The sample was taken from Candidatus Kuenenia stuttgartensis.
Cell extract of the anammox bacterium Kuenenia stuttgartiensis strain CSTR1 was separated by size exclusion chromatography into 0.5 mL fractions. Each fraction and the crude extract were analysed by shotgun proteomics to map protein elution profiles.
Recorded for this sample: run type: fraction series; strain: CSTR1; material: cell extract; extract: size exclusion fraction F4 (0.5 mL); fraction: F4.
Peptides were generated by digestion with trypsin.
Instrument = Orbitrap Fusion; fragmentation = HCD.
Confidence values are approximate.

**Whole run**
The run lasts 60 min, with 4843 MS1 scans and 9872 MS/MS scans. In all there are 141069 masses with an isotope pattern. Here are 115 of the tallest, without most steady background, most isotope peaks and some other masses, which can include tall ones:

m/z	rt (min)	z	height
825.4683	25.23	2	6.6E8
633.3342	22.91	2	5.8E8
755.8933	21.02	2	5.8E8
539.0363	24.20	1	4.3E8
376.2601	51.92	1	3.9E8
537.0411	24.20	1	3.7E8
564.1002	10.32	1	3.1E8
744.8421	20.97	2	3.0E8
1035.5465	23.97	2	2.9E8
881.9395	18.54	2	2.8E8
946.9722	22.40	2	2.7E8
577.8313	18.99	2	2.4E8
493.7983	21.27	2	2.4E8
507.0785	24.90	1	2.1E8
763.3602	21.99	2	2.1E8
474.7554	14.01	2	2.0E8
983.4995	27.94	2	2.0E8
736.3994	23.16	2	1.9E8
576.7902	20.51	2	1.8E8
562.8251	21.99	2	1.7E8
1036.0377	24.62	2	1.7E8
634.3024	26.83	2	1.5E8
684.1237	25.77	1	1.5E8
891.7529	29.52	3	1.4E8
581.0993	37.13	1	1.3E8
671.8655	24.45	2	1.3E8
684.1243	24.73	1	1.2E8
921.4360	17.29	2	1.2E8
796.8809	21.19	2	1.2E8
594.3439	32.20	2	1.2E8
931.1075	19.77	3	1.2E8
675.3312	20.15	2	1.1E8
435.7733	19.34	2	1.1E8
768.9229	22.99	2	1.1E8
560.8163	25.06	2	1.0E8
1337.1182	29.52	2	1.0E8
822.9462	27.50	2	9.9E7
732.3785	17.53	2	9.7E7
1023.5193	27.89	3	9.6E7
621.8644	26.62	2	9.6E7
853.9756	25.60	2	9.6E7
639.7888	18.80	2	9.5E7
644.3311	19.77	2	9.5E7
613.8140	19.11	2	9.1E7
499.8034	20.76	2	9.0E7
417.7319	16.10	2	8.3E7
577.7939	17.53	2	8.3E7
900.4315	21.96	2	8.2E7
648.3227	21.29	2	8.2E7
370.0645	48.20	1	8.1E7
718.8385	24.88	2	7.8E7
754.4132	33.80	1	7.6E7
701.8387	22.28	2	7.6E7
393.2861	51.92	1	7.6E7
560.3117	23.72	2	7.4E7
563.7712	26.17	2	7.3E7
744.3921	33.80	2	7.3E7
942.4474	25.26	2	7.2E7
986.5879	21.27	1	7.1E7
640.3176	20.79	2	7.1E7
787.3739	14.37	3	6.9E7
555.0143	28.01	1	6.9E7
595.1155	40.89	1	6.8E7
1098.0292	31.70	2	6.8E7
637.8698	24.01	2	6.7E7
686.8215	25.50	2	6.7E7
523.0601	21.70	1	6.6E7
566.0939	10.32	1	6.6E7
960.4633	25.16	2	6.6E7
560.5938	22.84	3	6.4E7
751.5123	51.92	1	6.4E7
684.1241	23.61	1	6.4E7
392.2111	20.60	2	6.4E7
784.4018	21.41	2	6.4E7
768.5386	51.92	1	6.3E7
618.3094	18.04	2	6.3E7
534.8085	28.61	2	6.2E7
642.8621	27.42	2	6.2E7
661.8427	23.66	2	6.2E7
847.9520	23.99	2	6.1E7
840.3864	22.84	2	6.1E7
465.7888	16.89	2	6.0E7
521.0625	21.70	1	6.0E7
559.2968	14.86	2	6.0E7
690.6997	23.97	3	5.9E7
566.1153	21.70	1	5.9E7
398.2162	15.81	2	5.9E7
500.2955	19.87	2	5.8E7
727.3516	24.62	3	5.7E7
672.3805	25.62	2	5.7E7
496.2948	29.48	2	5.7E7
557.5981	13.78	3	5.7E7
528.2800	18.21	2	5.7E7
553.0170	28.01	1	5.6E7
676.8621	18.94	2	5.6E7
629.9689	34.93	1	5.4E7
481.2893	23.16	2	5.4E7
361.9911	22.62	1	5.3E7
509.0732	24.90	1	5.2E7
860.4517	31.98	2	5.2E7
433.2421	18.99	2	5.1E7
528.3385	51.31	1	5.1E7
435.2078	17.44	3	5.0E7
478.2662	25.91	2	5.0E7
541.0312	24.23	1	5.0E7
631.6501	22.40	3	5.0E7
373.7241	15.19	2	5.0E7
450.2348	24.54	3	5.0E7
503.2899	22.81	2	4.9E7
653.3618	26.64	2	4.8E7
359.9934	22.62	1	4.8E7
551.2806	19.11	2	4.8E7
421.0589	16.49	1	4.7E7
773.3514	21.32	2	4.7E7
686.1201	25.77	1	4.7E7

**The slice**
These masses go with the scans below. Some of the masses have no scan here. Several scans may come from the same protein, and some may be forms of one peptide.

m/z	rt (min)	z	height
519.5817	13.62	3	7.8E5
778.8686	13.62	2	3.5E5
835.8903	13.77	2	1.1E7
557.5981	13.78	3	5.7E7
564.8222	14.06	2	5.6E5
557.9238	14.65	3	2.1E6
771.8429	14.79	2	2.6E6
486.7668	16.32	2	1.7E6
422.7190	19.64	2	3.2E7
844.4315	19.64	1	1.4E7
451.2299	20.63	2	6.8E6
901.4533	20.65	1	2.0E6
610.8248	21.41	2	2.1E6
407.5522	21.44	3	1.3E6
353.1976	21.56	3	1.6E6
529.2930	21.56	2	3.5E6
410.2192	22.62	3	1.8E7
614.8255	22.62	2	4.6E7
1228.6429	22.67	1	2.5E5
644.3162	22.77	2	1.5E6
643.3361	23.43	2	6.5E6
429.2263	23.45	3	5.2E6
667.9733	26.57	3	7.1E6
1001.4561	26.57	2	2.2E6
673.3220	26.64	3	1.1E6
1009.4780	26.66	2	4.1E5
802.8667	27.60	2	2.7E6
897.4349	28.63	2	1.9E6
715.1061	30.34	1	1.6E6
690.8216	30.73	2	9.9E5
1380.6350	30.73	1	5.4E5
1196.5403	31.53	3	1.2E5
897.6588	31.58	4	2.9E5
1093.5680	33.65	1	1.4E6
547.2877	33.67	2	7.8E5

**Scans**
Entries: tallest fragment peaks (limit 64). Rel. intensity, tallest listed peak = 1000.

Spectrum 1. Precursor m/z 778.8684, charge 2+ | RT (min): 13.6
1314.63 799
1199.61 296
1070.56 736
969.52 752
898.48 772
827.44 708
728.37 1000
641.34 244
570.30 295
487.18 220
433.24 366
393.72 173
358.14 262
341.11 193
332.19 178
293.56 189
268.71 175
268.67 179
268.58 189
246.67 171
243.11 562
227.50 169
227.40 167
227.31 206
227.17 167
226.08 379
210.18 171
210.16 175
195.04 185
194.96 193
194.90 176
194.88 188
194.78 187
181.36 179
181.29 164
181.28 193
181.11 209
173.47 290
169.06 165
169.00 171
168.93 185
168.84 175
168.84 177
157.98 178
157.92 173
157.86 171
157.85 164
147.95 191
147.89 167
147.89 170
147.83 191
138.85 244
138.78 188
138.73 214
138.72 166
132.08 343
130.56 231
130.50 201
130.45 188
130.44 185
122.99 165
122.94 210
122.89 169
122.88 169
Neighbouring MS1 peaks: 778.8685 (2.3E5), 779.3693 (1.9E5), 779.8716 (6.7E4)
Matches: {"NQDETAAVSAHTGAGK": "99%"}
Protein: Cation-specific pore-forming outer membrane protein (OMP) (KsCSTR_06200, A0A6G7GL03, Kuenenia stuttgartiensis)
Fragment annotation: {"y4": 332.19, "y5": 433.24, "y6": 570.30, "y7": 641.34, "y8": 728.37, "y9": 827.44, "y10": 898.48, "y11": 969.52, "y12": 1070.56, "y13": 1199.61, "y14": 1314.63, "b2": 243.11, "b3": 358.14, "b4": 487.18, "b2-NH3": 226.08, "b3-NH3": 341.11}

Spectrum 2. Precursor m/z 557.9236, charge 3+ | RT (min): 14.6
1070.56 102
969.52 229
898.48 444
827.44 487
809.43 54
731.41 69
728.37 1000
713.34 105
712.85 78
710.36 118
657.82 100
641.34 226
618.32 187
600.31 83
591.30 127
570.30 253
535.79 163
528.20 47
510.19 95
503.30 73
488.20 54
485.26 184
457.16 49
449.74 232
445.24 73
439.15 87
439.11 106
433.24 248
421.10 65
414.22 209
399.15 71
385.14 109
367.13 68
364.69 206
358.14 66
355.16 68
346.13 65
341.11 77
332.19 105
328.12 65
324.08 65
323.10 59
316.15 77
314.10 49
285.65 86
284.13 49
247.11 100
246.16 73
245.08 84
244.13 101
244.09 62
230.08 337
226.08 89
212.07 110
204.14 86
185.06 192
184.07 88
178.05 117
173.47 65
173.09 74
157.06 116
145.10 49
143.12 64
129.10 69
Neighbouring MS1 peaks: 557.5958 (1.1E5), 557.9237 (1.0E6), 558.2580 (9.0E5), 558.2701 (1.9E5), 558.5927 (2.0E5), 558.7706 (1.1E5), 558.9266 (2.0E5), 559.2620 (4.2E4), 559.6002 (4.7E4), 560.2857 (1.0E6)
Against scan 1, the neutral mass is about 115.03 Da heavier. Recurring here: that scan's y5, y6, y7, y8, y9, y10, y11 and y12. Moved by the same mass: scan 1's b2 to 358.14 (b3 here).
Matches: {"N(deam)NQDETAAVSAHTGAGK": "55%", "NN(deam)QDETAAVSAHTGAGK": "45%"}
Protein: Cation-specific pore-forming outer membrane protein (OMP) (KsCSTR_06200, A0A6G7GL03, Kuenenia stuttgartiensis)
Fragment annotation (top candidate): {"y2": 204.14, "y4": 332.19, "y5": 433.24, "y6": 570.30, "y6++": 285.65, "y7": 641.34, "y8": 728.37, "y8++": 364.69, "y9": 827.44, "y9++": 414.22, "y10": 898.48, "y10++": 449.74, "y11": 969.52, "y11++": 485.26, "y12": 1070.56, "y12++": 535.79, "y13++": 600.31, "y14++": 657.82, "b2": 230.08, "b3": 358.14, "y1-H2O": 129.10, "y8-H2O": 710.36, "y9-H2O": 809.43, "y13-H2O++": 591.30, "y15-H2O++": 712.85, "y15-NH3++": 713.34, "b2-H2O": 212.07, "b3-NH3": 341.11, "int(TA-CO)": 145.10, "int(TA)": 173.09, "int(QD)": 244.09, "int(TAA)": 244.13, "int(DE)": 245.08, "int(DET-H2O)": 328.12, "int(DET)": 346.13}

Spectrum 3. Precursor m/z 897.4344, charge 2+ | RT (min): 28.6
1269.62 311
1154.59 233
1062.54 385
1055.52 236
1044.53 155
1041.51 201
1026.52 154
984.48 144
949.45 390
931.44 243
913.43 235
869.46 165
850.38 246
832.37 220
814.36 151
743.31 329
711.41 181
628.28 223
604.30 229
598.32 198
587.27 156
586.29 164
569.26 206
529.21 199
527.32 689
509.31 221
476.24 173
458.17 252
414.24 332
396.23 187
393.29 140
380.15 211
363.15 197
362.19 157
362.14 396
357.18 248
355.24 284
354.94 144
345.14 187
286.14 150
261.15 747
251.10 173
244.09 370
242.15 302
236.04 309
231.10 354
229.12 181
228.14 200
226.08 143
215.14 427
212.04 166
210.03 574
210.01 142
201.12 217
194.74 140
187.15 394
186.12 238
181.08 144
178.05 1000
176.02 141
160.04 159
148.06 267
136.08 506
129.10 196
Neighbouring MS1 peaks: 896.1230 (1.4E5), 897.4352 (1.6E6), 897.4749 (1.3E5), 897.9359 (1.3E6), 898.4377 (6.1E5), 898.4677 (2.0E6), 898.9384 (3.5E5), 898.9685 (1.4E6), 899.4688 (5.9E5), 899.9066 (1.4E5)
Matches: {"IDGKLPNMDAVDYTLE": "99%"}
Protein: Cation-specific pore-forming outer membrane protein (OMP) (KsCSTR_06200, A0A6G7GL03, Kuenenia stuttgartiensis)
Fragment annotation: {"y1": 148.06, "y2": 261.15, "y3": 362.19, "b2": 229.12, "b3": 286.14, "b4": 414.24, "b5": 527.32, "b8": 869.46, "b9": 984.48, "b10": 1055.52, "b11": 1154.59, "b12": 1269.62, "b4-H2O": 396.23, "b5-H2O": 509.31, "a2": 201.12, "int(DYT-H2O)": 362.14, "int(DYT)": 380.15, "int(PNMD)": 458.17, "int(PNMDA)": 529.21, "int(PNMDAV)": 628.28, "imm Y": 136.08}

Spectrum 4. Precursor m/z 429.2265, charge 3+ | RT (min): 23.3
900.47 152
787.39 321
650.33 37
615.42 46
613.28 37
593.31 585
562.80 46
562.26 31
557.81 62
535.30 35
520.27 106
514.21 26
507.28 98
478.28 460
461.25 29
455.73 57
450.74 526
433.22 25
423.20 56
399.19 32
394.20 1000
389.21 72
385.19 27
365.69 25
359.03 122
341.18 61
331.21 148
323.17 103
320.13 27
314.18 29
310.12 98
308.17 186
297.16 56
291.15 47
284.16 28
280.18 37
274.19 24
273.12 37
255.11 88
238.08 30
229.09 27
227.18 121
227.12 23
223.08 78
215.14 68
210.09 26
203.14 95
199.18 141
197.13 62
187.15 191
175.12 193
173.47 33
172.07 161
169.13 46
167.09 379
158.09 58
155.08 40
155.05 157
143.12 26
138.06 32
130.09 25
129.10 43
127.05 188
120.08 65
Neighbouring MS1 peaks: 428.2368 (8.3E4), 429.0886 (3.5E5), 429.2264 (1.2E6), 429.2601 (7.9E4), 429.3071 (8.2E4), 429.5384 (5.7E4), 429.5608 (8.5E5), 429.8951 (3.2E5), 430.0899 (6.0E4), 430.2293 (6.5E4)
Matches: {"GNTIIH(cam)DFGVR": "90%"}
Protein: Cation-specific pore-forming outer membrane protein (OMP) (KsCSTR_06200, A0A6G7GL03, Kuenenia stuttgartiensis)
Fragment annotation: {"y1": 175.12, "y2": 274.19, "y3": 331.21, "y4": 478.28, "y5": 593.31, "y5++": 297.16, "y6": 787.39, "y6++": 394.20, "y7": 900.47, "y7++": 450.74, "y8++": 507.28, "y9++": 557.81, "b2": 172.07, "b3": 273.12, "y1-NH3": 158.09, "y3-NH3": 314.18, "y4-NH3": 461.25, "y6-H2O++": 385.19, "b2-NH3": 155.05, "b3-H2O": 255.11, "int(TI-CO)": 187.15, "int(TI-H2O)": 197.13, "int(II-CO)": 199.18, "int(TI)": 215.14, "int(II)": 227.18, "int(IH(cam)-CO)": 280.18, "int(IH(cam))": 308.17, "int(H(cam)D)": 310.12, "int(DFG)": 320.13, "int(IH(cam)D)": 423.20, "int(H(cam)DFG)": 514.21, "imm F": 120.08}

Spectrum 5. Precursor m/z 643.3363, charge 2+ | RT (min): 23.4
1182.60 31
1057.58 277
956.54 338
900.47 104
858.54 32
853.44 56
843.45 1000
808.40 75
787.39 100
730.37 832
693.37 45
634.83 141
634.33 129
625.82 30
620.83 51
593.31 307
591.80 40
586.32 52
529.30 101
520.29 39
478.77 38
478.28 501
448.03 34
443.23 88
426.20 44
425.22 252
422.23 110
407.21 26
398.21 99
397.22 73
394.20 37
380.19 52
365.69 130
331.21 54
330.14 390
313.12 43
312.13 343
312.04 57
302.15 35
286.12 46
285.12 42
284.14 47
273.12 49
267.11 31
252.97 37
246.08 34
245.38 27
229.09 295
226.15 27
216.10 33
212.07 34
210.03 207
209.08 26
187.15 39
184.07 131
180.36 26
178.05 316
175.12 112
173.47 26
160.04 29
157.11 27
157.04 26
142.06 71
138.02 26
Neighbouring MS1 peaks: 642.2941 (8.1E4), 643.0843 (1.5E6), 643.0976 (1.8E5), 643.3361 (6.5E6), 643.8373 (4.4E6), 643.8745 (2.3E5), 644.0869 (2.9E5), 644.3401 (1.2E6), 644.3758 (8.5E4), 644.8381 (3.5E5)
Same neutral mass as scan 4, in a different charge state and at about the same time. A modification may sit on another residue here, which would move the fragments between the two sites. Shared peaks include that scan's y1, y3, y4 and y5.
Matches: {"(cam)-GNTIIHDFGVR": "80%", "another sequence or form": "20%"}
Protein: Cation-specific pore-forming outer membrane protein (OMP) (KsCSTR_06200, A0A6G7GL03, Kuenenia stuttgartiensis), if the peptide is right
Fragment annotation: {"y1": 175.12, "y3": 331.21, "y4": 478.28, "y5": 593.31, "y6": 730.37, "y6++": 365.69, "y7": 843.45, "y7++": 422.23, "y8": 956.54, "y8++": 478.77, "y9": 1057.58, "y9++": 529.30, "y10++": 586.32, "b2": 229.09, "b3": 330.14, "b4": 443.23, "b6": 693.37, "b7": 808.40, "y1-H2O": 157.11, "y9-H2O++": 520.29, "b2-NH3": 212.07, "b3-H2O": 312.13, "b3-NH3": 313.12, "b4-H2O": 425.22, "b4-NH3": 426.20, "a3": 302.15, "precursor-H2O++": 634.33, "precursor-NH3++": 634.83, "int(NT)": 216.10}

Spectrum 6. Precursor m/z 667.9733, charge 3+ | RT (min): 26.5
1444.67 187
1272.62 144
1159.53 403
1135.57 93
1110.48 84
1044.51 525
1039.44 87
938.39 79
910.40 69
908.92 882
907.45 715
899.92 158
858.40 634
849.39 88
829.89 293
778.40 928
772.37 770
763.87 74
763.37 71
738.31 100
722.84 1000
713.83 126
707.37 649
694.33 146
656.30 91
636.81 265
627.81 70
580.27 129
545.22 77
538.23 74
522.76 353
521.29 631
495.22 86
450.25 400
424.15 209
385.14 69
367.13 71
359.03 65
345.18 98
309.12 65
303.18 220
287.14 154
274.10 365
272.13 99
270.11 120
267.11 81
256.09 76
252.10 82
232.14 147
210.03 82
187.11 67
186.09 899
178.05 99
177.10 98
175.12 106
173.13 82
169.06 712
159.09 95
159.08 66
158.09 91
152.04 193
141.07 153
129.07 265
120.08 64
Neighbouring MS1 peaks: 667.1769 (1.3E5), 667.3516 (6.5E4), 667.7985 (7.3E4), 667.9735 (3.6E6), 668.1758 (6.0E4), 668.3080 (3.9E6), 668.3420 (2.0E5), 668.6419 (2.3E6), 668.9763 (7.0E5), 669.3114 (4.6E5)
Matches: {"GQTGDVGDLDHEAWAFAGR": "99%"}
Protein: Cation-specific pore-forming outer membrane protein (OMP) (KsCSTR_06200, A0A6G7GL03, Kuenenia stuttgartiensis)
Fragment annotation: {"y1": 175.12, "y2": 232.14, "y3": 303.18, "y4": 450.25, "y5": 521.29, "y6": 707.37, "y7": 778.40, "y8": 907.45, "y9": 1044.51, "y9++": 522.76, "y10": 1159.53, "y10++": 580.27, "y11": 1272.62, "y11++": 636.81, "y12++": 694.33, "y13": 1444.67, "y13++": 722.84, "y14++": 772.37, "y15++": 829.89, "y16++": 858.40, "y17++": 908.92, "b2": 186.09, "b3": 287.14, "y11-H2O++": 627.81, "y13-H2O++": 713.83, "y14-H2O++": 763.37, "y16-H2O++": 849.39, "y17-H2O++": 899.92, "b2-NH3": 169.06, "b3-NH3": 270.11, "a2": 158.09, "int(AG)": 129.07, "int(TG-H2O)": 141.07, "int(TG)": 159.08, "int(TGD-H2O)": 256.09, "int(HE)": 267.11, "int(GDV)": 272.13, "int(TGD)": 274.10, "int(LDHE)": 495.22, "imm F": 120.08, "imm W": 159.09, "y14-H2O++ iso1": 763.87}

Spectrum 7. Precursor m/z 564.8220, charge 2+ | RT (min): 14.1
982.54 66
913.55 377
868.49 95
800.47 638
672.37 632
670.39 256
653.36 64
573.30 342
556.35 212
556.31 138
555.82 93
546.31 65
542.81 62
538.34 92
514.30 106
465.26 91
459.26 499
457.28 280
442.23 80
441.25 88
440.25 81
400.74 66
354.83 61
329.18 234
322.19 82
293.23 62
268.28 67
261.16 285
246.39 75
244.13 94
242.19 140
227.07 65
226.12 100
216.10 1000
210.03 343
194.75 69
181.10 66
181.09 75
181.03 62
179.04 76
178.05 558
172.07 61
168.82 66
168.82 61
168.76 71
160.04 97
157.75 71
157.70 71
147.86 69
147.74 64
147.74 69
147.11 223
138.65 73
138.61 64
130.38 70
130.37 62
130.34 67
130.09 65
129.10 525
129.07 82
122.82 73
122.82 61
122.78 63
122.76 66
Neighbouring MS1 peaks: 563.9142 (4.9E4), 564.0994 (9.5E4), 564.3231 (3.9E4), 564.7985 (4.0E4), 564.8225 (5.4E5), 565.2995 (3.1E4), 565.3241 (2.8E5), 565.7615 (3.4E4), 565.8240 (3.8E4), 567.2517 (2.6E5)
Matches: {"TNLKVNPTNK": "99%"}
Protein: Cation-specific pore-forming outer membrane protein (OMP) (KsCSTR_06200, A0A6G7GL03, Kuenenia stuttgartiensis)
Fragment annotation: {"y1": 147.11, "y2": 261.16, "y4": 459.26, "y5": 573.30, "y6": 672.37, "y7": 800.47, "y7++": 400.74, "y8": 913.55, "y9++": 514.30, "b2": 216.10, "b3": 329.18, "b4": 457.28, "b5": 556.35, "b6": 670.39, "b8": 868.49, "b9": 982.54, "y1-H2O": 129.10, "y1-NH3": 130.09, "y2-NH3": 244.13, "y4-H2O": 441.25, "y4-NH3": 442.23, "b4-NH3": 440.25, "b5-H2O": 538.34, "b6-NH3": 653.36, "precursor-H2O++": 555.82, "precursor-NH3++": 556.31, "int(LK)": 242.19}

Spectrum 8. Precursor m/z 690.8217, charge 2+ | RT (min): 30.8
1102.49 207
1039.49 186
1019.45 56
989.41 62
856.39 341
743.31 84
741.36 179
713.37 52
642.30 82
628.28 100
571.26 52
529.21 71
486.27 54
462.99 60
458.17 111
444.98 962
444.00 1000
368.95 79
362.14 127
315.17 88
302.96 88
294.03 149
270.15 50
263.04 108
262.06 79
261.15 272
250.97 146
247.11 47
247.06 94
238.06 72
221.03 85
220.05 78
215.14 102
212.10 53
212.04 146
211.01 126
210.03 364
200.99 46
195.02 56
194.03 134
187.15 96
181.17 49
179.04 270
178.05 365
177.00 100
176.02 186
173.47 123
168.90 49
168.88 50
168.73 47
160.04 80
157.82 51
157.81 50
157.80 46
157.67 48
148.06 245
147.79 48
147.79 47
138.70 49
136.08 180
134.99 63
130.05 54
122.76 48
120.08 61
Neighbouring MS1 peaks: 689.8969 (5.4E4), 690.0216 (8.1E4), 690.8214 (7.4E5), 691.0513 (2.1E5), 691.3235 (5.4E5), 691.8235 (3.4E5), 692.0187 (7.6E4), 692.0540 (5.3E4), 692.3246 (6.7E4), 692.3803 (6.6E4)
Compared with scan 3, the neutral mass is about 413.23 Da lighter. Recurring here: scan 3's y1 and y2. Moved by the same mass: that scan's b9 to 571.26 (b5 here), b10 to 642.30 (b6 here), b11 to 741.36 (b7 here), b12 to 856.39 (b8 here).
Matches: {"LPNMDAVDYTLE": "99%"}
Protein: Cation-specific pore-forming outer membrane protein (OMP) (KsCSTR_06200, A0A6G7GL03, Kuenenia stuttgartiensis)
Fragment annotation: {"y1": 148.06, "y2": 261.15, "b5": 571.26, "b6": 642.30, "b7": 741.36, "b8": 856.39, "b9": 1019.45, "y1-H2O": 130.05, "b10-H2O": 1102.49, "a7": 713.37, "imm Y": 136.08}

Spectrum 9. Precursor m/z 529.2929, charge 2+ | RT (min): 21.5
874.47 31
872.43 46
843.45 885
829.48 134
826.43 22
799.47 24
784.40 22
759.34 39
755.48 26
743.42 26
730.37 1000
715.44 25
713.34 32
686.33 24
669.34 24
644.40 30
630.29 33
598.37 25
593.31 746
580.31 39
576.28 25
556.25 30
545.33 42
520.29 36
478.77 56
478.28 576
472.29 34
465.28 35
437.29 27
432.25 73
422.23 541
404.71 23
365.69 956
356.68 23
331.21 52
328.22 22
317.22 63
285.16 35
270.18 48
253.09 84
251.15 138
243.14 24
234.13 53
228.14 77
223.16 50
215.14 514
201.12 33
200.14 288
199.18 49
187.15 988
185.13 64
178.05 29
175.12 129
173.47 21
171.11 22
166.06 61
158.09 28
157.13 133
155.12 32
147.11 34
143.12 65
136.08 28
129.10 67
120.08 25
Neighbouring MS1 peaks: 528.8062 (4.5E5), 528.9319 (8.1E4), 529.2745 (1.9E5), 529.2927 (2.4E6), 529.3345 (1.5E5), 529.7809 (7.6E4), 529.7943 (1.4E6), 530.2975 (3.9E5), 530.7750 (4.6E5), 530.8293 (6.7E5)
Compared with scan 4, the neutral mass is about 228.09 Da lighter. The peaks in common include scan 4's y1, y3, y4 and y5.
Matches: {"TIIHDFGVR": "99%"}
Protein: Cation-specific pore-forming outer membrane protein (OMP) (KsCSTR_06200, A0A6G7GL03, Kuenenia stuttgartiensis)
Fragment annotation: {"y1": 175.12, "y3": 331.21, "y4": 478.28, "y5": 593.31, "y6": 730.37, "y6++": 365.69, "y7": 843.45, "y7++": 422.23, "y8++": 478.77, "b2": 215.14, "b3": 328.22, "b4": 465.28, "b5": 580.31, "b7": 784.40, "y1-NH3": 158.09, "y5-NH3": 576.28, "y6-NH3": 713.34, "y6-H2O++": 356.68, "y7-NH3": 826.43, "a2": 187.15, "a4": 437.29, "precursor-H2O++": 520.29, "int(IH-CO)": 223.16, "int(IH)": 251.15, "int(HD)": 253.09, "imm F": 120.08}

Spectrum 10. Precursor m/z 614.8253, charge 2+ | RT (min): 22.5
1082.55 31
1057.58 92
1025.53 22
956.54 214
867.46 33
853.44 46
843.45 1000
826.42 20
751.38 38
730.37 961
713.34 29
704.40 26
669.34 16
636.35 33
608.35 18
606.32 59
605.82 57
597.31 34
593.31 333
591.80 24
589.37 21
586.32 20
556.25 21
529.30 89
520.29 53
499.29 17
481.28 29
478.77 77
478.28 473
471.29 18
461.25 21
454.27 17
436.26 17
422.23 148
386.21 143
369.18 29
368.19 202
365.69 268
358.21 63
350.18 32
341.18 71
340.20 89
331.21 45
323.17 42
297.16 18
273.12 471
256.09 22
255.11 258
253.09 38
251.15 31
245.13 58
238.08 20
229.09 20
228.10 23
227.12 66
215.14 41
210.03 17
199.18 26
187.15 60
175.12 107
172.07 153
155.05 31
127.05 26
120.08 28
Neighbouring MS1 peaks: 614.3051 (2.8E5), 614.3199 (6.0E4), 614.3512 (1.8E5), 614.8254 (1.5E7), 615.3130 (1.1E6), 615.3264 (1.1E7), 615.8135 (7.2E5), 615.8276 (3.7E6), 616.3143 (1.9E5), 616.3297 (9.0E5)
Against scan 4, the neutral mass is about 57.02 Da lighter. The peaks in common include that scan's b2, b3, y1, y3, y4, y5 and y5++. Moved by the same mass, divided by the ion's charge: that scan's y6 to 730.37, y6++ to 365.69, y7 to 843.45, y7++ to 422.23, y8++ to 478.77.
Matches: {"GNTIIHDFGVR": "99%"}
Protein: Cation-specific pore-forming outer membrane protein (OMP) (KsCSTR_06200, A0A6G7GL03, Kuenenia stuttgartiensis)
Fragment annotation: {"y1": 175.12, "y3": 331.21, "y4": 478.28, "y5": 593.31, "y5++": 297.16, "y6": 730.37, "y6++": 365.69, "y7": 843.45, "y7++": 422.23, "y8": 956.54, "y8++": 478.77, "y9": 1057.58, "y9++": 529.30, "y10++": 586.32, "b2": 172.07, "b3": 273.12, "b4": 386.21, "b5": 499.29, "b6": 636.35, "b7": 751.38, "y4-NH3": 461.25, "y6-NH3": 713.34, "y7-NH3": 826.42, "y9-H2O++": 520.29, "b2-NH3": 155.05, "b3-H2O": 255.11, "b3-NH3": 256.09, "b4-H2O": 368.19, "b4-NH3": 369.18, "b5-H2O": 481.28, "a3": 245.13, "a4": 358.21, "a5": 471.29, "a6": 608.35, "precursor-H2O++": 605.82, "precursor-NH3++": 606.32, "int(TI-CO)": 187.15, "int(TI)": 215.14, "int(IH)": 251.15, "int(HD)": 253.09, "imm F": 120.08}

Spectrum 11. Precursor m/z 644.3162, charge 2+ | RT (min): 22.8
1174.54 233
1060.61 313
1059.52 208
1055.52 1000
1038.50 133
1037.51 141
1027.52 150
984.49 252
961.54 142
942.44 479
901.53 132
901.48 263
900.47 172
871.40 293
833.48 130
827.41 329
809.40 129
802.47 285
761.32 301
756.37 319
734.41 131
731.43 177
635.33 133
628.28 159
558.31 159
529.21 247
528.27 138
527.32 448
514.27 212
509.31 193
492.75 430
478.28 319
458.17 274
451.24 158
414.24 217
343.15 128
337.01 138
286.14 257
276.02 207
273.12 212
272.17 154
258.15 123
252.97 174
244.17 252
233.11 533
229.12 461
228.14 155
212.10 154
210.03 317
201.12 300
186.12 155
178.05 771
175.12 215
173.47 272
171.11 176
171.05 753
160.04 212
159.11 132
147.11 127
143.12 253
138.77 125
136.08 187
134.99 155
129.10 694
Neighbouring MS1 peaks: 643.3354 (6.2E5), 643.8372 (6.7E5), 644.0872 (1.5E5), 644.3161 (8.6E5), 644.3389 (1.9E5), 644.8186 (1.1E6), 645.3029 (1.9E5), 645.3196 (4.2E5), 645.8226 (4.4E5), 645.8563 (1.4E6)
Against scan 3, this peptide measures about 506.24 Da lighter. Shared peaks include that scan's b2, b3, b4, b5, b9 and b10.
Matches: {"IDGKLPNMDAVD": "99%"}
Protein: Cation-specific pore-forming outer membrane protein (OMP) (KsCSTR_06200, A0A6G7GL03, Kuenenia stuttgartiensis)
Fragment annotation: {"y2": 233.11, "y7": 761.32, "y10": 1059.52, "y11": 1174.54, "b2": 229.12, "b3": 286.14, "b4": 414.24, "b5": 527.32, "b9": 984.49, "b9++": 492.75, "b10": 1055.52, "b10++": 528.27, "b5-H2O": 509.31, "b10-H2O": 1037.51, "b10-NH3": 1038.50, "a2": 201.12, "a3": 258.15, "a10": 1027.52, "int(PNM)": 343.15, "int(PNMD)": 458.17, "int(PNMDA)": 529.21, "int(PNMDAV)": 628.28}

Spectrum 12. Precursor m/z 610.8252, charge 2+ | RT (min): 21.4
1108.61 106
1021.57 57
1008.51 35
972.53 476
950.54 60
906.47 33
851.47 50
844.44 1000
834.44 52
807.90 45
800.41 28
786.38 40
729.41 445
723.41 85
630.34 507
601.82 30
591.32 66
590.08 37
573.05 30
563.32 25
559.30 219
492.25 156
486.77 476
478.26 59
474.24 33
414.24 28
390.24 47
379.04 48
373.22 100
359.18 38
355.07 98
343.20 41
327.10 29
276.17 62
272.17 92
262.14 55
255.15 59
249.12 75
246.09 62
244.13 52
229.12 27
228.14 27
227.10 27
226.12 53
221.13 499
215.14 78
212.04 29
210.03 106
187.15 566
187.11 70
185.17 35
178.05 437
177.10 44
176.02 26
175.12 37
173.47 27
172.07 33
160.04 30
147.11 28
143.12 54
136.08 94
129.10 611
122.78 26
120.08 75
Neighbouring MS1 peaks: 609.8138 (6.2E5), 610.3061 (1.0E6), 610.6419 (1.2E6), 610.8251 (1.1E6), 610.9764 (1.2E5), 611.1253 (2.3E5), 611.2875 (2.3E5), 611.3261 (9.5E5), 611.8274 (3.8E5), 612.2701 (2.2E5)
Matches: {"TFKDVAWTPR": "99%"}
Protein: Cation-specific pore-forming outer membrane protein (OMP) (KsCSTR_06200, A0A6G7GL03, Kuenenia stuttgartiensis)
Fragment annotation: {"y1": 175.12, "y2": 272.17, "y3": 373.22, "y4": 559.30, "y5": 630.34, "y6": 729.41, "y7": 844.44, "y8": 972.53, "y8++": 486.77, "b2": 249.12, "b4": 492.25, "b5": 591.32, "y2-NH3": 255.15, "y8-NH3++": 478.26, "b4-H2O": 474.24, "a2": 221.13, "a5": 563.32, "precursor-H2O++": 601.82, "int(KD)": 244.13, "int(FK)": 276.17, "int(KDV)": 343.20, "int(KDVA)": 414.24, "imm F": 120.08}

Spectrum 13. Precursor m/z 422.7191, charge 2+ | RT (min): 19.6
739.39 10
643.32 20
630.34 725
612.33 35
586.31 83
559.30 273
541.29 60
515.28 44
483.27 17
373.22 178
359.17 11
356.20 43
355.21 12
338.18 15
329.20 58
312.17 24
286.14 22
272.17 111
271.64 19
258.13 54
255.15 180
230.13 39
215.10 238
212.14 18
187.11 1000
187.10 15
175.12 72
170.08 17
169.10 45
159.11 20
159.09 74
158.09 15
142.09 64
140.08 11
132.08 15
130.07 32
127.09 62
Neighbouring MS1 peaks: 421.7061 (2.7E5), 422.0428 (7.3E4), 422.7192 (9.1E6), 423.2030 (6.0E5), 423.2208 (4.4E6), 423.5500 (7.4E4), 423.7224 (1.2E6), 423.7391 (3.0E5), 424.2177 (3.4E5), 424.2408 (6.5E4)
Against scan 12, the neutral mass is about 376.21 Da lighter. Recurring here: scan 12's y1, y2, y3, y4 and y5. Moved by the same mass: scan 12's b5 to 215.10 (b2 here).
Matches: {"DVAWTPR": "99%"}
Protein: Cation-specific pore-forming outer membrane protein (OMP) (KsCSTR_06200, A0A6G7GL03, Kuenenia stuttgartiensis)
Fragment annotation: {"y1": 175.12, "y2": 272.17, "y3": 373.22, "y4": 559.30, "y5": 630.34, "b2": 215.10, "b3": 286.14, "y1-NH3": 158.09, "y2-NH3": 255.15, "y3-H2O": 355.21, "y3-NH3": 356.20, "y4-H2O": 541.29, "y4-NH3++": 271.64, "y5-H2O": 612.33, "a2": 187.11, "int(AW-CO)": 230.13, "int(AW)": 258.13, "int(AWT)": 359.17, "imm W": 159.09}

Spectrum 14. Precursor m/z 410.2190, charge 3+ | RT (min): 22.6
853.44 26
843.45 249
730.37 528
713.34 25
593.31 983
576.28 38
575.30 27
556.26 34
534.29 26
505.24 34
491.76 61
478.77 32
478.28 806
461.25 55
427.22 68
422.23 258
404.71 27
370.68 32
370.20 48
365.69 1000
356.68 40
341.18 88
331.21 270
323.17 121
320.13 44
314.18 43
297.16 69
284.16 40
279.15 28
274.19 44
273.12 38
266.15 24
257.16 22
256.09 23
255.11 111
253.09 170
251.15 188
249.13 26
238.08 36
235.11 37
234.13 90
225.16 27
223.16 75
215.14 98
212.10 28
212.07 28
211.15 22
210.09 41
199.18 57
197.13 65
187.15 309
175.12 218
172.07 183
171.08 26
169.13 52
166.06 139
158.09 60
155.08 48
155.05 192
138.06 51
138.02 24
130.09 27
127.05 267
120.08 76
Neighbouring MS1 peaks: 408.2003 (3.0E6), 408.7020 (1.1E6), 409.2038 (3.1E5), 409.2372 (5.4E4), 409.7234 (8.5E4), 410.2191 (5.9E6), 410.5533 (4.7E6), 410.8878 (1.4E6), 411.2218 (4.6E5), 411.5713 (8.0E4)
Same neutral mass as scan 10, at another charge and at about the same time. Recurring here: scan 10's y4, y5, y5++, y6, y6++, y7, y7++ and y8++.
Matches: {"GNTIIHDFGVR": "99%"}
Protein: Cation-specific pore-forming outer membrane protein (OMP) (KsCSTR_06200, A0A6G7GL03, Kuenenia stuttgartiensis)
Fragment annotation: {"y1": 175.12, "y2": 274.19, "y3": 331.21, "y4": 478.28, "y5": 593.31, "y5++": 297.16, "y6": 730.37, "y6++": 365.69, "y7": 843.45, "y7++": 422.23, "y8++": 478.77, "b2": 172.07, "b3": 273.12, "y1-NH3": 158.09, "y2-NH3": 257.16, "y3-NH3": 314.18, "y4-NH3": 461.25, "y5-H2O": 575.30, "y5-NH3": 576.28, "y6-NH3": 713.34, "y6-H2O++": 356.68, "b2-NH3": 155.05, "b3-H2O": 255.11, "b3-NH3": 256.09, "int(TI-CO)": 187.15, "int(TI-H2O)": 197.13, "int(TI)": 215.14, "int(IH-CO)": 223.16, "int(IH)": 251.15, "int(HD)": 253.09, "int(DFG)": 320.13, "imm F": 120.08}

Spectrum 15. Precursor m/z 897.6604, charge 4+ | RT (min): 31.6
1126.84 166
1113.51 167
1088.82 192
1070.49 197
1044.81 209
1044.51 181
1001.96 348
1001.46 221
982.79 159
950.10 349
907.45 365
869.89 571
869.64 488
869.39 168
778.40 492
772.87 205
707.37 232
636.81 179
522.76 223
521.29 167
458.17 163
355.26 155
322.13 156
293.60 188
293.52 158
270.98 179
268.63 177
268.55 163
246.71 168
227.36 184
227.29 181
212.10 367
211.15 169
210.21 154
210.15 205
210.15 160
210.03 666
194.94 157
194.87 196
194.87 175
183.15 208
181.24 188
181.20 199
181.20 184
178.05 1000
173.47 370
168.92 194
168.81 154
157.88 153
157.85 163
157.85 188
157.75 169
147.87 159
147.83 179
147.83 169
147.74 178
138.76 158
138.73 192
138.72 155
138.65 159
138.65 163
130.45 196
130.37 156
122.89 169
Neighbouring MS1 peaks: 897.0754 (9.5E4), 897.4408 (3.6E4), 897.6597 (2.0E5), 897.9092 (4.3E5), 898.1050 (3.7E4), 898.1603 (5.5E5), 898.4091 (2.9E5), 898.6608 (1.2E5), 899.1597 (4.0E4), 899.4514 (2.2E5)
Compared with scan 6, this peptide measures about 1585.71 Da heavier. Recurring here: scan 6's y5, y6, y7, y8, y9, y9++ and y11++.
Matches: {"LPNMDAVDYTLESHGQTGDVGDLDHEAWAFAGR": "90%"}
Protein: Cation-specific pore-forming outer membrane protein (OMP) (KsCSTR_06200, A0A6G7GL03, Kuenenia stuttgartiensis)
Fragment annotation: {"y5": 521.29, "y6": 707.37, "y7": 778.40, "y8": 907.45, "y9": 1044.51, "y9++": 522.76, "y11++": 636.81, "y19++": 1001.46, "y21++": 1113.51, "y27+++": 982.79, "y29+++": 1044.81, "y32++++": 869.39, "b2": 211.15, "a2": 183.15, "int(PNMD)": 458.17, "y32++++ iso1": 869.64, "y32++++ iso2": 869.89, "y19++ iso1": 1001.96}

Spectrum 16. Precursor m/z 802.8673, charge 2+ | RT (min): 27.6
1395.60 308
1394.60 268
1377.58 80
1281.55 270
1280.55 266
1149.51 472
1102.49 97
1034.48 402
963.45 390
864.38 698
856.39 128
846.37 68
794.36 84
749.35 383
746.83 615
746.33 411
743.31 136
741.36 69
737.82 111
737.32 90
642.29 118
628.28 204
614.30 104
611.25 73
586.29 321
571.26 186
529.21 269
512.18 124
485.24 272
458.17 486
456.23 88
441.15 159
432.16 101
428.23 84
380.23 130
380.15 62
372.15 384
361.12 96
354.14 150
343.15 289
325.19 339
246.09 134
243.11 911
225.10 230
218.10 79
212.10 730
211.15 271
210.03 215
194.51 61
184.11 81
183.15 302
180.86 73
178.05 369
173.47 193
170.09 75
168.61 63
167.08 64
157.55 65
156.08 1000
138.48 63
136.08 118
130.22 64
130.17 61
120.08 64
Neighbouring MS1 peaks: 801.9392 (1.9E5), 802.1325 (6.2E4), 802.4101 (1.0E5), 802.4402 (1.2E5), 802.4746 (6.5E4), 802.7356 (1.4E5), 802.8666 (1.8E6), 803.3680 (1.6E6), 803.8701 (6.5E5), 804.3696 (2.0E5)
Against scan 8, this peptide measures about 224.09 Da heavier. The peaks in common include scan 8's b5, b6, b7 and b8. Shifted by that mass: that scan's y1 to 372.15 (y3 here), y2 to 485.24 (y4 here).
Matches: {"LPNMDAVDYTLESH": "99%"}
Protein: Cation-specific pore-forming outer membrane protein (OMP) (KsCSTR_06200, A0A6G7GL03, Kuenenia stuttgartiensis)
Fragment annotation: {"y1": 156.08, "y2": 243.11, "y3": 372.15, "y4": 485.24, "y5": 586.29, "y6": 749.35, "y7": 864.38, "y8": 963.45, "y9": 1034.48, "y10": 1149.51, "y11": 1280.55, "y12": 1394.60, "y13++": 746.33, "b2": 211.15, "b3": 325.19, "b4": 456.23, "b5": 571.26, "b6": 642.29, "b7": 741.36, "b8": 856.39, "y2-H2O": 225.10, "y3-H2O": 354.14, "y7-H2O": 846.37, "y12-NH3": 1377.58, "y13-H2O++": 737.32, "b10-H2O": 1102.49, "a2": 183.15, "a4": 428.23, "a6": 614.30, "precursor-NH3++": 794.36, "int(PN-CO)": 184.11, "int(PN)": 212.10, "int(NM-CO)": 218.10, "int(NM)": 246.09, "int(PNM)": 343.15, "int(NMD)": 361.12, "int(DYT)": 380.15, "int(NMDA)": 432.16, "int(PNMD)": 458.17, "int(PNMDA)": 529.21, "int(PNMDAV)": 628.28, "imm Y": 136.08, "y13-H2O++ iso1": 737.82, "y13++ iso1": 746.83, "y11 iso1": 1281.55, "y12 iso1": 1395.60}

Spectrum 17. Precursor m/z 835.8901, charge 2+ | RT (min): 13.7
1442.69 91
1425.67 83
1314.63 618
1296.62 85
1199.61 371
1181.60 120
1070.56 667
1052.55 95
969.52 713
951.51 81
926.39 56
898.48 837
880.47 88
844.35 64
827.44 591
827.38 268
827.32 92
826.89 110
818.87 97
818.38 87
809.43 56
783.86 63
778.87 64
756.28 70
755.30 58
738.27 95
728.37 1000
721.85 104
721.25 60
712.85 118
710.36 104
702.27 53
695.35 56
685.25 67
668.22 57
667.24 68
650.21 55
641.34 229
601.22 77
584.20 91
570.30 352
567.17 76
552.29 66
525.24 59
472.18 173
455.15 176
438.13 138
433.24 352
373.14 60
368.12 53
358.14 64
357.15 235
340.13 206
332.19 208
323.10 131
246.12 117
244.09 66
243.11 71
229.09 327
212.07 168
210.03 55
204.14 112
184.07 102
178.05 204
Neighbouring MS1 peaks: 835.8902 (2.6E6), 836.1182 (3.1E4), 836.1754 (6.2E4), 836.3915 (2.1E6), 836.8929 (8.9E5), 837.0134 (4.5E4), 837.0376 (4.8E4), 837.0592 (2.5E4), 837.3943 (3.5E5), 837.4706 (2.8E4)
Relative to scan 1, the neutral mass is about 114.04 Da heavier. Shared peaks include that scan's y7, y8, y9, y10, y11, y12, y13 and y14. Moved by the same mass: that scan's b2 to 357.15 (b3 here), b3 to 472.18 (b4 here), b4 to 601.22 (b5 here).
Matches: {"NNQDETAAVSAHTGAGK": "99%"}
Protein: Cation-specific pore-forming outer membrane protein (OMP) (KsCSTR_06200, A0A6G7GL03, Kuenenia stuttgartiensis)
Fragment annotation: {"y2": 204.14, "y4": 332.19, "y5": 433.24, "y6": 570.30, "y7": 641.34, "y8": 728.37, "y9": 827.44, "y10": 898.48, "y11": 969.52, "y12": 1070.56, "y13": 1199.61, "y14": 1314.63, "y15": 1442.69, "y15++": 721.85, "y16++": 778.87, "b2": 229.09, "b3": 357.15, "b4": 472.18, "b5": 601.22, "b6": 702.27, "b8": 844.35, "y6-H2O": 552.29, "y8-H2O": 710.36, "y9-H2O": 809.43, "y10-H2O": 880.47, "y11-H2O": 951.51, "y12-H2O": 1052.55, "y13-H2O": 1181.60, "y14-H2O": 1296.62, "y15-NH3": 1425.67, "y15-H2O++": 712.85, "b2-NH3": 212.07, "b3-NH3": 340.13, "b4-NH3": 455.15, "b5-NH3": 584.20, "b6-NH3": 685.25, "b7-H2O": 755.30, "b7-NH3": 756.28, "b8-NH3": 827.32, "b9-NH3": 926.39, "precursor-H2O++": 826.89, "precursor-NH3++": 827.38, "int(NQ)": 243.11, "int(QD)": 244.09, "int(NQD)": 358.14, "int(QDE)": 373.14}

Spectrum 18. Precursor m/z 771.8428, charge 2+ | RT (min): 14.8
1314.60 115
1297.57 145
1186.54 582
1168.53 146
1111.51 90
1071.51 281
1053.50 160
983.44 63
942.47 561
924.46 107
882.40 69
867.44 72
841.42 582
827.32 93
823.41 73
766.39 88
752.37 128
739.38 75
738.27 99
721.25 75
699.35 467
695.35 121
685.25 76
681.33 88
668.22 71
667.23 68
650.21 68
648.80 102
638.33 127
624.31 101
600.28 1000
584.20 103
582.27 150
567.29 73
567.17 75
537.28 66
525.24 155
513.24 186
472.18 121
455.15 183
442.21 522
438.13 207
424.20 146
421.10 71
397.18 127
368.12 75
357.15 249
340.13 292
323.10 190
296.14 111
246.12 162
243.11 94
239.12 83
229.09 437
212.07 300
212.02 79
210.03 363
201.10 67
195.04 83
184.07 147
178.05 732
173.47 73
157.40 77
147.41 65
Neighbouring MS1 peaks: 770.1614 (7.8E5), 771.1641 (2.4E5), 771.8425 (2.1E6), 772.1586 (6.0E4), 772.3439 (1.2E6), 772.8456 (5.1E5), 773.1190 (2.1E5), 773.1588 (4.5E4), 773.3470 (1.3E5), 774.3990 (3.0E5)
Relative to scan 17, this peptide measures about 128.09 Da lighter. Shared peaks include scan 17's b2, b3 and b4. Shifted by that mass: scan 17's y6 to 442.21 (y5 here), y7 to 513.24 (y6 here), y8 to 600.28 (y7 here), y9 to 699.35 (y8 here), y11 to 841.42 (y10 here).
Matches: {"NNQDETAAVSAHTGAG": "99%"}
Protein: Cation-specific pore-forming outer membrane protein (OMP) (KsCSTR_06200, A0A6G7GL03, Kuenenia stuttgartiensis)
Fragment annotation: {"y5": 442.21, "y6": 513.24, "y7": 600.28, "y8": 699.35, "y10": 841.42, "y11": 942.47, "y12": 1071.51, "y13": 1186.54, "y14": 1314.60, "b2": 229.09, "b3": 357.15, "b4": 472.18, "y5-H2O": 424.20, "y7-H2O": 582.27, "y8-H2O": 681.33, "y9-H2O": 752.37, "y10-H2O": 823.41, "y11-H2O": 924.46, "y12-H2O": 1053.50, "y13-H2O": 1168.53, "y14-NH3": 1297.57, "y14-H2O++": 648.80, "b2-NH3": 212.07, "b3-NH3": 340.13, "b4-NH3": 455.15, "b5-NH3": 584.20, "b6-NH3": 685.25, "b8-NH3": 827.32, "a2": 201.10, "int(HT)": 239.12, "int(NQ)": 243.11, "int(SAH)": 296.14, "int(SAHT)": 397.18}

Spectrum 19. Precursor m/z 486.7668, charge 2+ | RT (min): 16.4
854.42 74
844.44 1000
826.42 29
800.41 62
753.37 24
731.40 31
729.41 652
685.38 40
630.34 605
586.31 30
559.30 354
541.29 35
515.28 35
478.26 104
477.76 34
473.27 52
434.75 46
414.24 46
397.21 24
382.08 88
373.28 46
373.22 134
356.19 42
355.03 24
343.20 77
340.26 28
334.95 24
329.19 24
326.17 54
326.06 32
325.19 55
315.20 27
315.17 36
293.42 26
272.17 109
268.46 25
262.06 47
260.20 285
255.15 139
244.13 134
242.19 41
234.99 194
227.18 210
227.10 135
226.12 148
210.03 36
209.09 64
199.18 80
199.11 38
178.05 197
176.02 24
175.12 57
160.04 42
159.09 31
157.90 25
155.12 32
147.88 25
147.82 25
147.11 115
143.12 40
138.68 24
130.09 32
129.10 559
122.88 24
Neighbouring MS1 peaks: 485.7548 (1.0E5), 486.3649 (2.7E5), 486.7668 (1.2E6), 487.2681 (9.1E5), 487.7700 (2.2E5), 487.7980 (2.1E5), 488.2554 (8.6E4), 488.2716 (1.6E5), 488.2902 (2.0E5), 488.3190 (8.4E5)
Relative to scan 13, the neutral mass is about 128.10 Da heavier. Shared peaks include scan 13's y1, y2, y3, y4 and y5. Shifted by that mass: scan 13's b2 to 343.20 (b3 here), b3 to 414.24 (b4 here).
Matches: {"KDVAWTPR": "99%"}
Protein: Cation-specific pore-forming outer membrane protein (OMP) (KsCSTR_06200, A0A6G7GL03, Kuenenia stuttgartiensis)
Fragment annotation: {"y1": 175.12, "y2": 272.17, "y3": 373.22, "y4": 559.30, "y5": 630.34, "y6": 729.41, "y7": 844.44, "b2": 244.13, "b3": 343.20, "b4": 414.24, "y2-NH3": 255.15, "y3-NH3": 356.19, "y4-H2O": 541.29, "y7-H2O": 826.42, "b2-H2O": 226.12, "b2-NH3": 227.10, "b3-H2O": 325.19, "b3-NH3": 326.17, "b4-NH3": 397.21, "b4-NH3++": 199.11, "a3": 315.20, "precursor-H2O++": 477.76, "precursor-NH3++": 478.26, "imm W": 159.09}

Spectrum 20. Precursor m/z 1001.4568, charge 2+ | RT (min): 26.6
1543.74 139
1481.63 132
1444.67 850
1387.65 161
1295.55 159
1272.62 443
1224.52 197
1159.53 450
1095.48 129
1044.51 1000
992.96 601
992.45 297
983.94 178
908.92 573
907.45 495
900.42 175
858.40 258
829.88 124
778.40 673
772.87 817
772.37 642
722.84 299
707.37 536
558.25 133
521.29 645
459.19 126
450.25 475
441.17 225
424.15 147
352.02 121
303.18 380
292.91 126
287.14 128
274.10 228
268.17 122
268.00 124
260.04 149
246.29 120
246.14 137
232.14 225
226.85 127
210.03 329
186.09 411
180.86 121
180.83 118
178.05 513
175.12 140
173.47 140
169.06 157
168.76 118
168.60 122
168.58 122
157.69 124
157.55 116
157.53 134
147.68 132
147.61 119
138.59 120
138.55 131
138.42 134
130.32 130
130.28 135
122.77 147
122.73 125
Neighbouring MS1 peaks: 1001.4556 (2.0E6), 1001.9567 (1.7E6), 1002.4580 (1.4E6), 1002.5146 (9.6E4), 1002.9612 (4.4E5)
The same neutral mass as scan 6, in a different charge state and at about the same time. Shared peaks include that scan's y10, y11, y13, y13++, y14++, y15++, y16++ and y17++.
Matches: {"GQTGDVGDLDHEAWAFAGR": "99%"}
Protein: Cation-specific pore-forming outer membrane protein (OMP) (KsCSTR_06200, A0A6G7GL03, Kuenenia stuttgartiensis)
Fragment annotation: {"y1": 175.12, "y2": 232.14, "y3": 303.18, "y4": 450.25, "y5": 521.29, "y6": 707.37, "y7": 778.40, "y8": 907.45, "y9": 1044.51, "y10": 1159.53, "y11": 1272.62, "y12": 1387.65, "y13": 1444.67, "y13++": 722.84, "y14": 1543.74, "y14++": 772.37, "y15++": 829.88, "y16++": 858.40, "y17++": 908.92, "b2": 186.09, "b3": 287.14, "b5": 459.19, "b6": 558.25, "b11": 1095.48, "b12": 1224.52, "b13": 1295.55, "b14": 1481.63, "b2-NH3": 169.06, "b5-H2O": 441.17, "precursor-H2O++": 992.45, "precursor-NH3++": 992.96, "int(TGD)": 274.10, "y14++ iso1": 772.87}

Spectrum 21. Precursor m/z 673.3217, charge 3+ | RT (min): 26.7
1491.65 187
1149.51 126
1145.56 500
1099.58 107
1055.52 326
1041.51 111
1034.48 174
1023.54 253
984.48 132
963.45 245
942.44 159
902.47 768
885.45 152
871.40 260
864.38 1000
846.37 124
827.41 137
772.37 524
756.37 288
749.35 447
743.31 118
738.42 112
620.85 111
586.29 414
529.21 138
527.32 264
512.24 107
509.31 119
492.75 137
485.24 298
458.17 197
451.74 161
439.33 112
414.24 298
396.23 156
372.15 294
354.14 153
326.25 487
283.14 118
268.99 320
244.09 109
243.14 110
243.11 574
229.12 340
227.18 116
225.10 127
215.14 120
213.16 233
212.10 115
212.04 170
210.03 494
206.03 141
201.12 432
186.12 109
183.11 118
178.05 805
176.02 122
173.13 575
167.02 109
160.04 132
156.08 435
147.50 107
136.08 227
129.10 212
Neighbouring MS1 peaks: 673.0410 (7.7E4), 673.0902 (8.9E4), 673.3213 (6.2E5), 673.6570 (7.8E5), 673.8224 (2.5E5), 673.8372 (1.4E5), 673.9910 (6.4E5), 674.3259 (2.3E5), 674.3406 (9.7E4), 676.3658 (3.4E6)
Compared with scan 3, the neutral mass is about 224.09 Da heavier. Recurring here: that scan's b2, b4, b5, b9 and b10. Moved by the same mass: scan 3's y1 to 372.15 (y3 here), y2 to 485.24 (y4 here), y3 to 586.29 (y5 here).
Matches: {"IDGKLPNMDAVDYTLESH": "99%"}
Protein: Cation-specific pore-forming outer membrane protein (OMP) (KsCSTR_06200, A0A6G7GL03, Kuenenia stuttgartiensis)
Fragment annotation: {"y1": 156.08, "y2": 243.11, "y3": 372.15, "y4": 485.24, "y5": 586.29, "y6": 749.35, "y7": 864.38, "y8": 963.45, "y9": 1034.48, "y10": 1149.51, "y13": 1491.65, "b2": 229.12, "b4": 414.24, "b5": 527.32, "b7": 738.42, "b9": 984.48, "b9++": 492.75, "b10": 1055.52, "y2-H2O": 225.10, "y3-H2O": 354.14, "y7-H2O": 846.37, "b4-H2O": 396.23, "b5-H2O": 509.31, "a2": 201.12, "int(GK)": 186.12, "int(PN)": 212.10, "int(TL)": 215.14, "int(LE)": 243.14, "int(PNMD)": 458.17, "int(PNMDA)": 529.21, "imm Y": 136.08}

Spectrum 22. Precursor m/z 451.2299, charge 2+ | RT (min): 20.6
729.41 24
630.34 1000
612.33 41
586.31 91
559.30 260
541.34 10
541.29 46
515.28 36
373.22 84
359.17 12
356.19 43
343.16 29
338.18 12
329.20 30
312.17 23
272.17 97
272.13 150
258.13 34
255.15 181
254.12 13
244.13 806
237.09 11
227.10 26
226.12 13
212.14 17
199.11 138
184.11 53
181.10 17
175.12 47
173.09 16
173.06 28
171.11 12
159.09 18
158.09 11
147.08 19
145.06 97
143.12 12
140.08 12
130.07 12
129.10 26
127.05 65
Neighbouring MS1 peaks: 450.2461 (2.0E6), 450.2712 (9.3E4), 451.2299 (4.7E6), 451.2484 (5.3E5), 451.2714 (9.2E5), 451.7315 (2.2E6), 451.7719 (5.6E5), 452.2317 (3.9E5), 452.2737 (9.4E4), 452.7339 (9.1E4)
Relative to scan 13, the neutral mass is about 57.02 Da heavier. Shared peaks include that scan's y1, y2, y3, y4 and y5. Shifted by that mass: scan 13's b2 to 272.13, b3 to 343.16.
Matches: {"(cam)-DVAWTPR": "85%", "another sequence or form": "15%"}
Protein: Cation-specific pore-forming outer membrane protein (OMP) (KsCSTR_06200, A0A6G7GL03, Kuenenia stuttgartiensis)
Fragment annotation: {"y1": 175.12, "y2": 272.17, "y3": 373.22, "y4": 559.30, "y5": 630.34, "y6": 729.41, "b1": 173.06, "b2": 272.13, "b3": 343.16, "y1-NH3": 158.09, "y2-NH3": 255.15, "y3-NH3": 356.19, "y4-H2O": 541.29, "y5-H2O": 612.33, "b2-H2O": 254.12, "a1": 145.06, "a2": 244.13, "int(VA-CO)": 143.12, "int(VA)": 171.11, "int(TP-H2O)": 181.10, "int(TP)": 199.11, "int(AW)": 258.13, "int(AWT)": 359.17, "imm W": 159.09}

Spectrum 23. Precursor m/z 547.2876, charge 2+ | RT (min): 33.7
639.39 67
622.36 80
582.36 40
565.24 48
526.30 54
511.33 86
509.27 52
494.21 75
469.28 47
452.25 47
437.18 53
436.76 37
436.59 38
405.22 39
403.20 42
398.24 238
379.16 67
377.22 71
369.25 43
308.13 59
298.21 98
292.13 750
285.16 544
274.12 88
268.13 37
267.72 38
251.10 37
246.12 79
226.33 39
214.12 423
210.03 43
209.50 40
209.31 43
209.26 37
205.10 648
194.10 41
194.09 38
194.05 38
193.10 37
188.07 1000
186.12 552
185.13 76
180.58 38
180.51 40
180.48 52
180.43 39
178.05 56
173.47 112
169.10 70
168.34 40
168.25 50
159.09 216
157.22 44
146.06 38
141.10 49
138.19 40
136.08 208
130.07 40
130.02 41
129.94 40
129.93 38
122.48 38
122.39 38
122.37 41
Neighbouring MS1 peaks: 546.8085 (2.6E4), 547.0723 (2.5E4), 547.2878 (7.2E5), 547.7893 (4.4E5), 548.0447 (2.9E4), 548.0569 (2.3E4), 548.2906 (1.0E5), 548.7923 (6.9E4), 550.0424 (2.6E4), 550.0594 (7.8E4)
Matches: {"NVAILAGYSW": "99%"}
Protein: Cation-specific pore-forming outer membrane protein (OMP) (KsCSTR_06200, A0A6G7GL03, Kuenenia stuttgartiensis)
Fragment annotation: {"y1": 205.10, "y2": 292.13, "b2": 214.12, "b3": 285.16, "b4": 398.24, "b5": 511.33, "b6": 582.36, "b7": 639.39, "y2-H2O": 274.12, "y3-H2O": 437.18, "y4-H2O": 494.21, "y5-H2O": 565.24, "b3-NH3": 268.13, "b7-NH3": 622.36, "a2": 186.12, "int(AI)": 185.13, "int(YS)": 251.10, "int(AIL)": 298.21, "int(GYS)": 308.13, "int(AILA)": 369.25, "int(AGYS)": 379.16, "int(LAGY)": 405.22, "imm Y": 136.08, "imm W": 159.09}

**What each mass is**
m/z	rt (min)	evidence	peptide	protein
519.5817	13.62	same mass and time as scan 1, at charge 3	NQDETAAVSAHTGAGK	Cation-specific pore-forming outer membrane protein (OMP) (A0A6G7GL03)
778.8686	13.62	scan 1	NQDETAAVSAHTGAGK	Cation-specific pore-forming outer membrane protein (OMP) (A0A6G7GL03)
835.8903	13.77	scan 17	NNQDETAAVSAHTGAGK	Cation-specific pore-forming outer membrane protein (OMP) (A0A6G7GL03)
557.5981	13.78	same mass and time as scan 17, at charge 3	NNQDETAAVSAHTGAGK	Cation-specific pore-forming outer membrane protein (OMP) (A0A6G7GL03)
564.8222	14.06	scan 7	TNLKVNPTNK	Cation-specific pore-forming outer membrane protein (OMP) (A0A6G7GL03)
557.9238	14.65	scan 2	N(deam)NQDETAAVSAHTGAGK (site uncertain)	Cation-specific pore-forming outer membrane protein (OMP) (A0A6G7GL03)
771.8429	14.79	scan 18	NNQDETAAVSAHTGAG	Cation-specific pore-forming outer membrane protein (OMP) (A0A6G7GL03)
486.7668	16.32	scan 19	KDVAWTPR	Cation-specific pore-forming outer membrane protein (OMP) (A0A6G7GL03)
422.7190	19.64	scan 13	DVAWTPR	Cation-specific pore-forming outer membrane protein (OMP) (A0A6G7GL03)
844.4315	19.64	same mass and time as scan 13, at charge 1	DVAWTPR	Cation-specific pore-forming outer membrane protein (OMP) (A0A6G7GL03)
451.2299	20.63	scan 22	(cam)-DVAWTPR	Cation-specific pore-forming outer membrane protein (OMP) (A0A6G7GL03)
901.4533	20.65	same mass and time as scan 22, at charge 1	(cam)-DVAWTPR	Cation-specific pore-forming outer membrane protein (OMP) (A0A6G7GL03)
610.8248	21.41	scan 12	TFKDVAWTPR	Cation-specific pore-forming outer membrane protein (OMP) (A0A6G7GL03)
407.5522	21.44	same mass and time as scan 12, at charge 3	TFKDVAWTPR	Cation-specific pore-forming outer membrane protein (OMP) (A0A6G7GL03)
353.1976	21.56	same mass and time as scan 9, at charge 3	TIIHDFGVR	Cation-specific pore-forming outer membrane protein (OMP) (A0A6G7GL03)
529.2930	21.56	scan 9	TIIHDFGVR	Cation-specific pore-forming outer membrane protein (OMP) (A0A6G7GL03)
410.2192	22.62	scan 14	GNTIIHDFGVR	Cation-specific pore-forming outer membrane protein (OMP) (A0A6G7GL03)
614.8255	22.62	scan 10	GNTIIHDFGVR	Cation-specific pore-forming outer membrane protein (OMP) (A0A6G7GL03)
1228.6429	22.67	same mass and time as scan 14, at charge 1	GNTIIHDFGVR	Cation-specific pore-forming outer membrane protein (OMP) (A0A6G7GL03)
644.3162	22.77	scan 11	IDGKLPNMDAVD	Cation-specific pore-forming outer membrane protein (OMP) (A0A6G7GL03)
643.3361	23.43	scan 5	(cam)-GNTIIHDFGVR (uncertain)	Cation-specific pore-forming outer membrane protein (OMP) (A0A6G7GL03), if the peptide is right
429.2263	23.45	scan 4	GNTIIH(cam)DFGVR	Cation-specific pore-forming outer membrane protein (OMP) (A0A6G7GL03)
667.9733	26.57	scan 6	GQTGDVGDLDHEAWAFAGR	Cation-specific pore-forming outer membrane protein (OMP) (A0A6G7GL03)
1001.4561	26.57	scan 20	GQTGDVGDLDHEAWAFAGR	Cation-specific pore-forming outer membrane protein (OMP) (A0A6G7GL03)
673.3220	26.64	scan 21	IDGKLPNMDAVDYTLESH	Cation-specific pore-forming outer membrane protein (OMP) (A0A6G7GL03)
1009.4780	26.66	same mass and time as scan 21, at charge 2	IDGKLPNMDAVDYTLESH	Cation-specific pore-forming outer membrane protein (OMP) (A0A6G7GL03)
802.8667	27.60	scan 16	LPNMDAVDYTLESH	Cation-specific pore-forming outer membrane protein (OMP) (A0A6G7GL03)
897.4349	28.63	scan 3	IDGKLPNMDAVDYTLE	Cation-specific pore-forming outer membrane protein (OMP) (A0A6G7GL03)
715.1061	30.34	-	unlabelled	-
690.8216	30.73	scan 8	LPNMDAVDYTLE	Cation-specific pore-forming outer membrane protein (OMP) (A0A6G7GL03)
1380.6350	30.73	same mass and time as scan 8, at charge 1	LPNMDAVDYTLE	Cation-specific pore-forming outer membrane protein (OMP) (A0A6G7GL03)
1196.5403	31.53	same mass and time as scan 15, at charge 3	LPNMDAVDYTLESHGQTGDVGDLDHEAWAFAGR	Cation-specific pore-forming outer membrane protein (OMP) (A0A6G7GL03)
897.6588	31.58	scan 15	LPNMDAVDYTLESHGQTGDVGDLDHEAWAFAGR	Cation-specific pore-forming outer membrane protein (OMP) (A0A6G7GL03)
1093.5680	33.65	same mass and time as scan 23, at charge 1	NVAILAGYSW	Cation-specific pore-forming outer membrane protein (OMP) (A0A6G7GL03)
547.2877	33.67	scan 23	NVAILAGYSW	Cation-specific pore-forming outer membrane protein (OMP) (A0A6G7GL03)

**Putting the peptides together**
- Scans 1, 2, 3, 4, 6, 7, 8, 9, 10, 11, 12, 13, 14, 15, 16, 17, 18, 19, 20, 21, 22 and 23: 17 peptides of Cation-specific pore-forming outer membrane protein (OMP) (KsCSTR_06200, A0A6G7GL03, Kuenenia stuttgartiensis). These scans cover residues 327-391, 395-404, 455-464 and 520-529 of its 556 residues. Scan 5 may belong here too.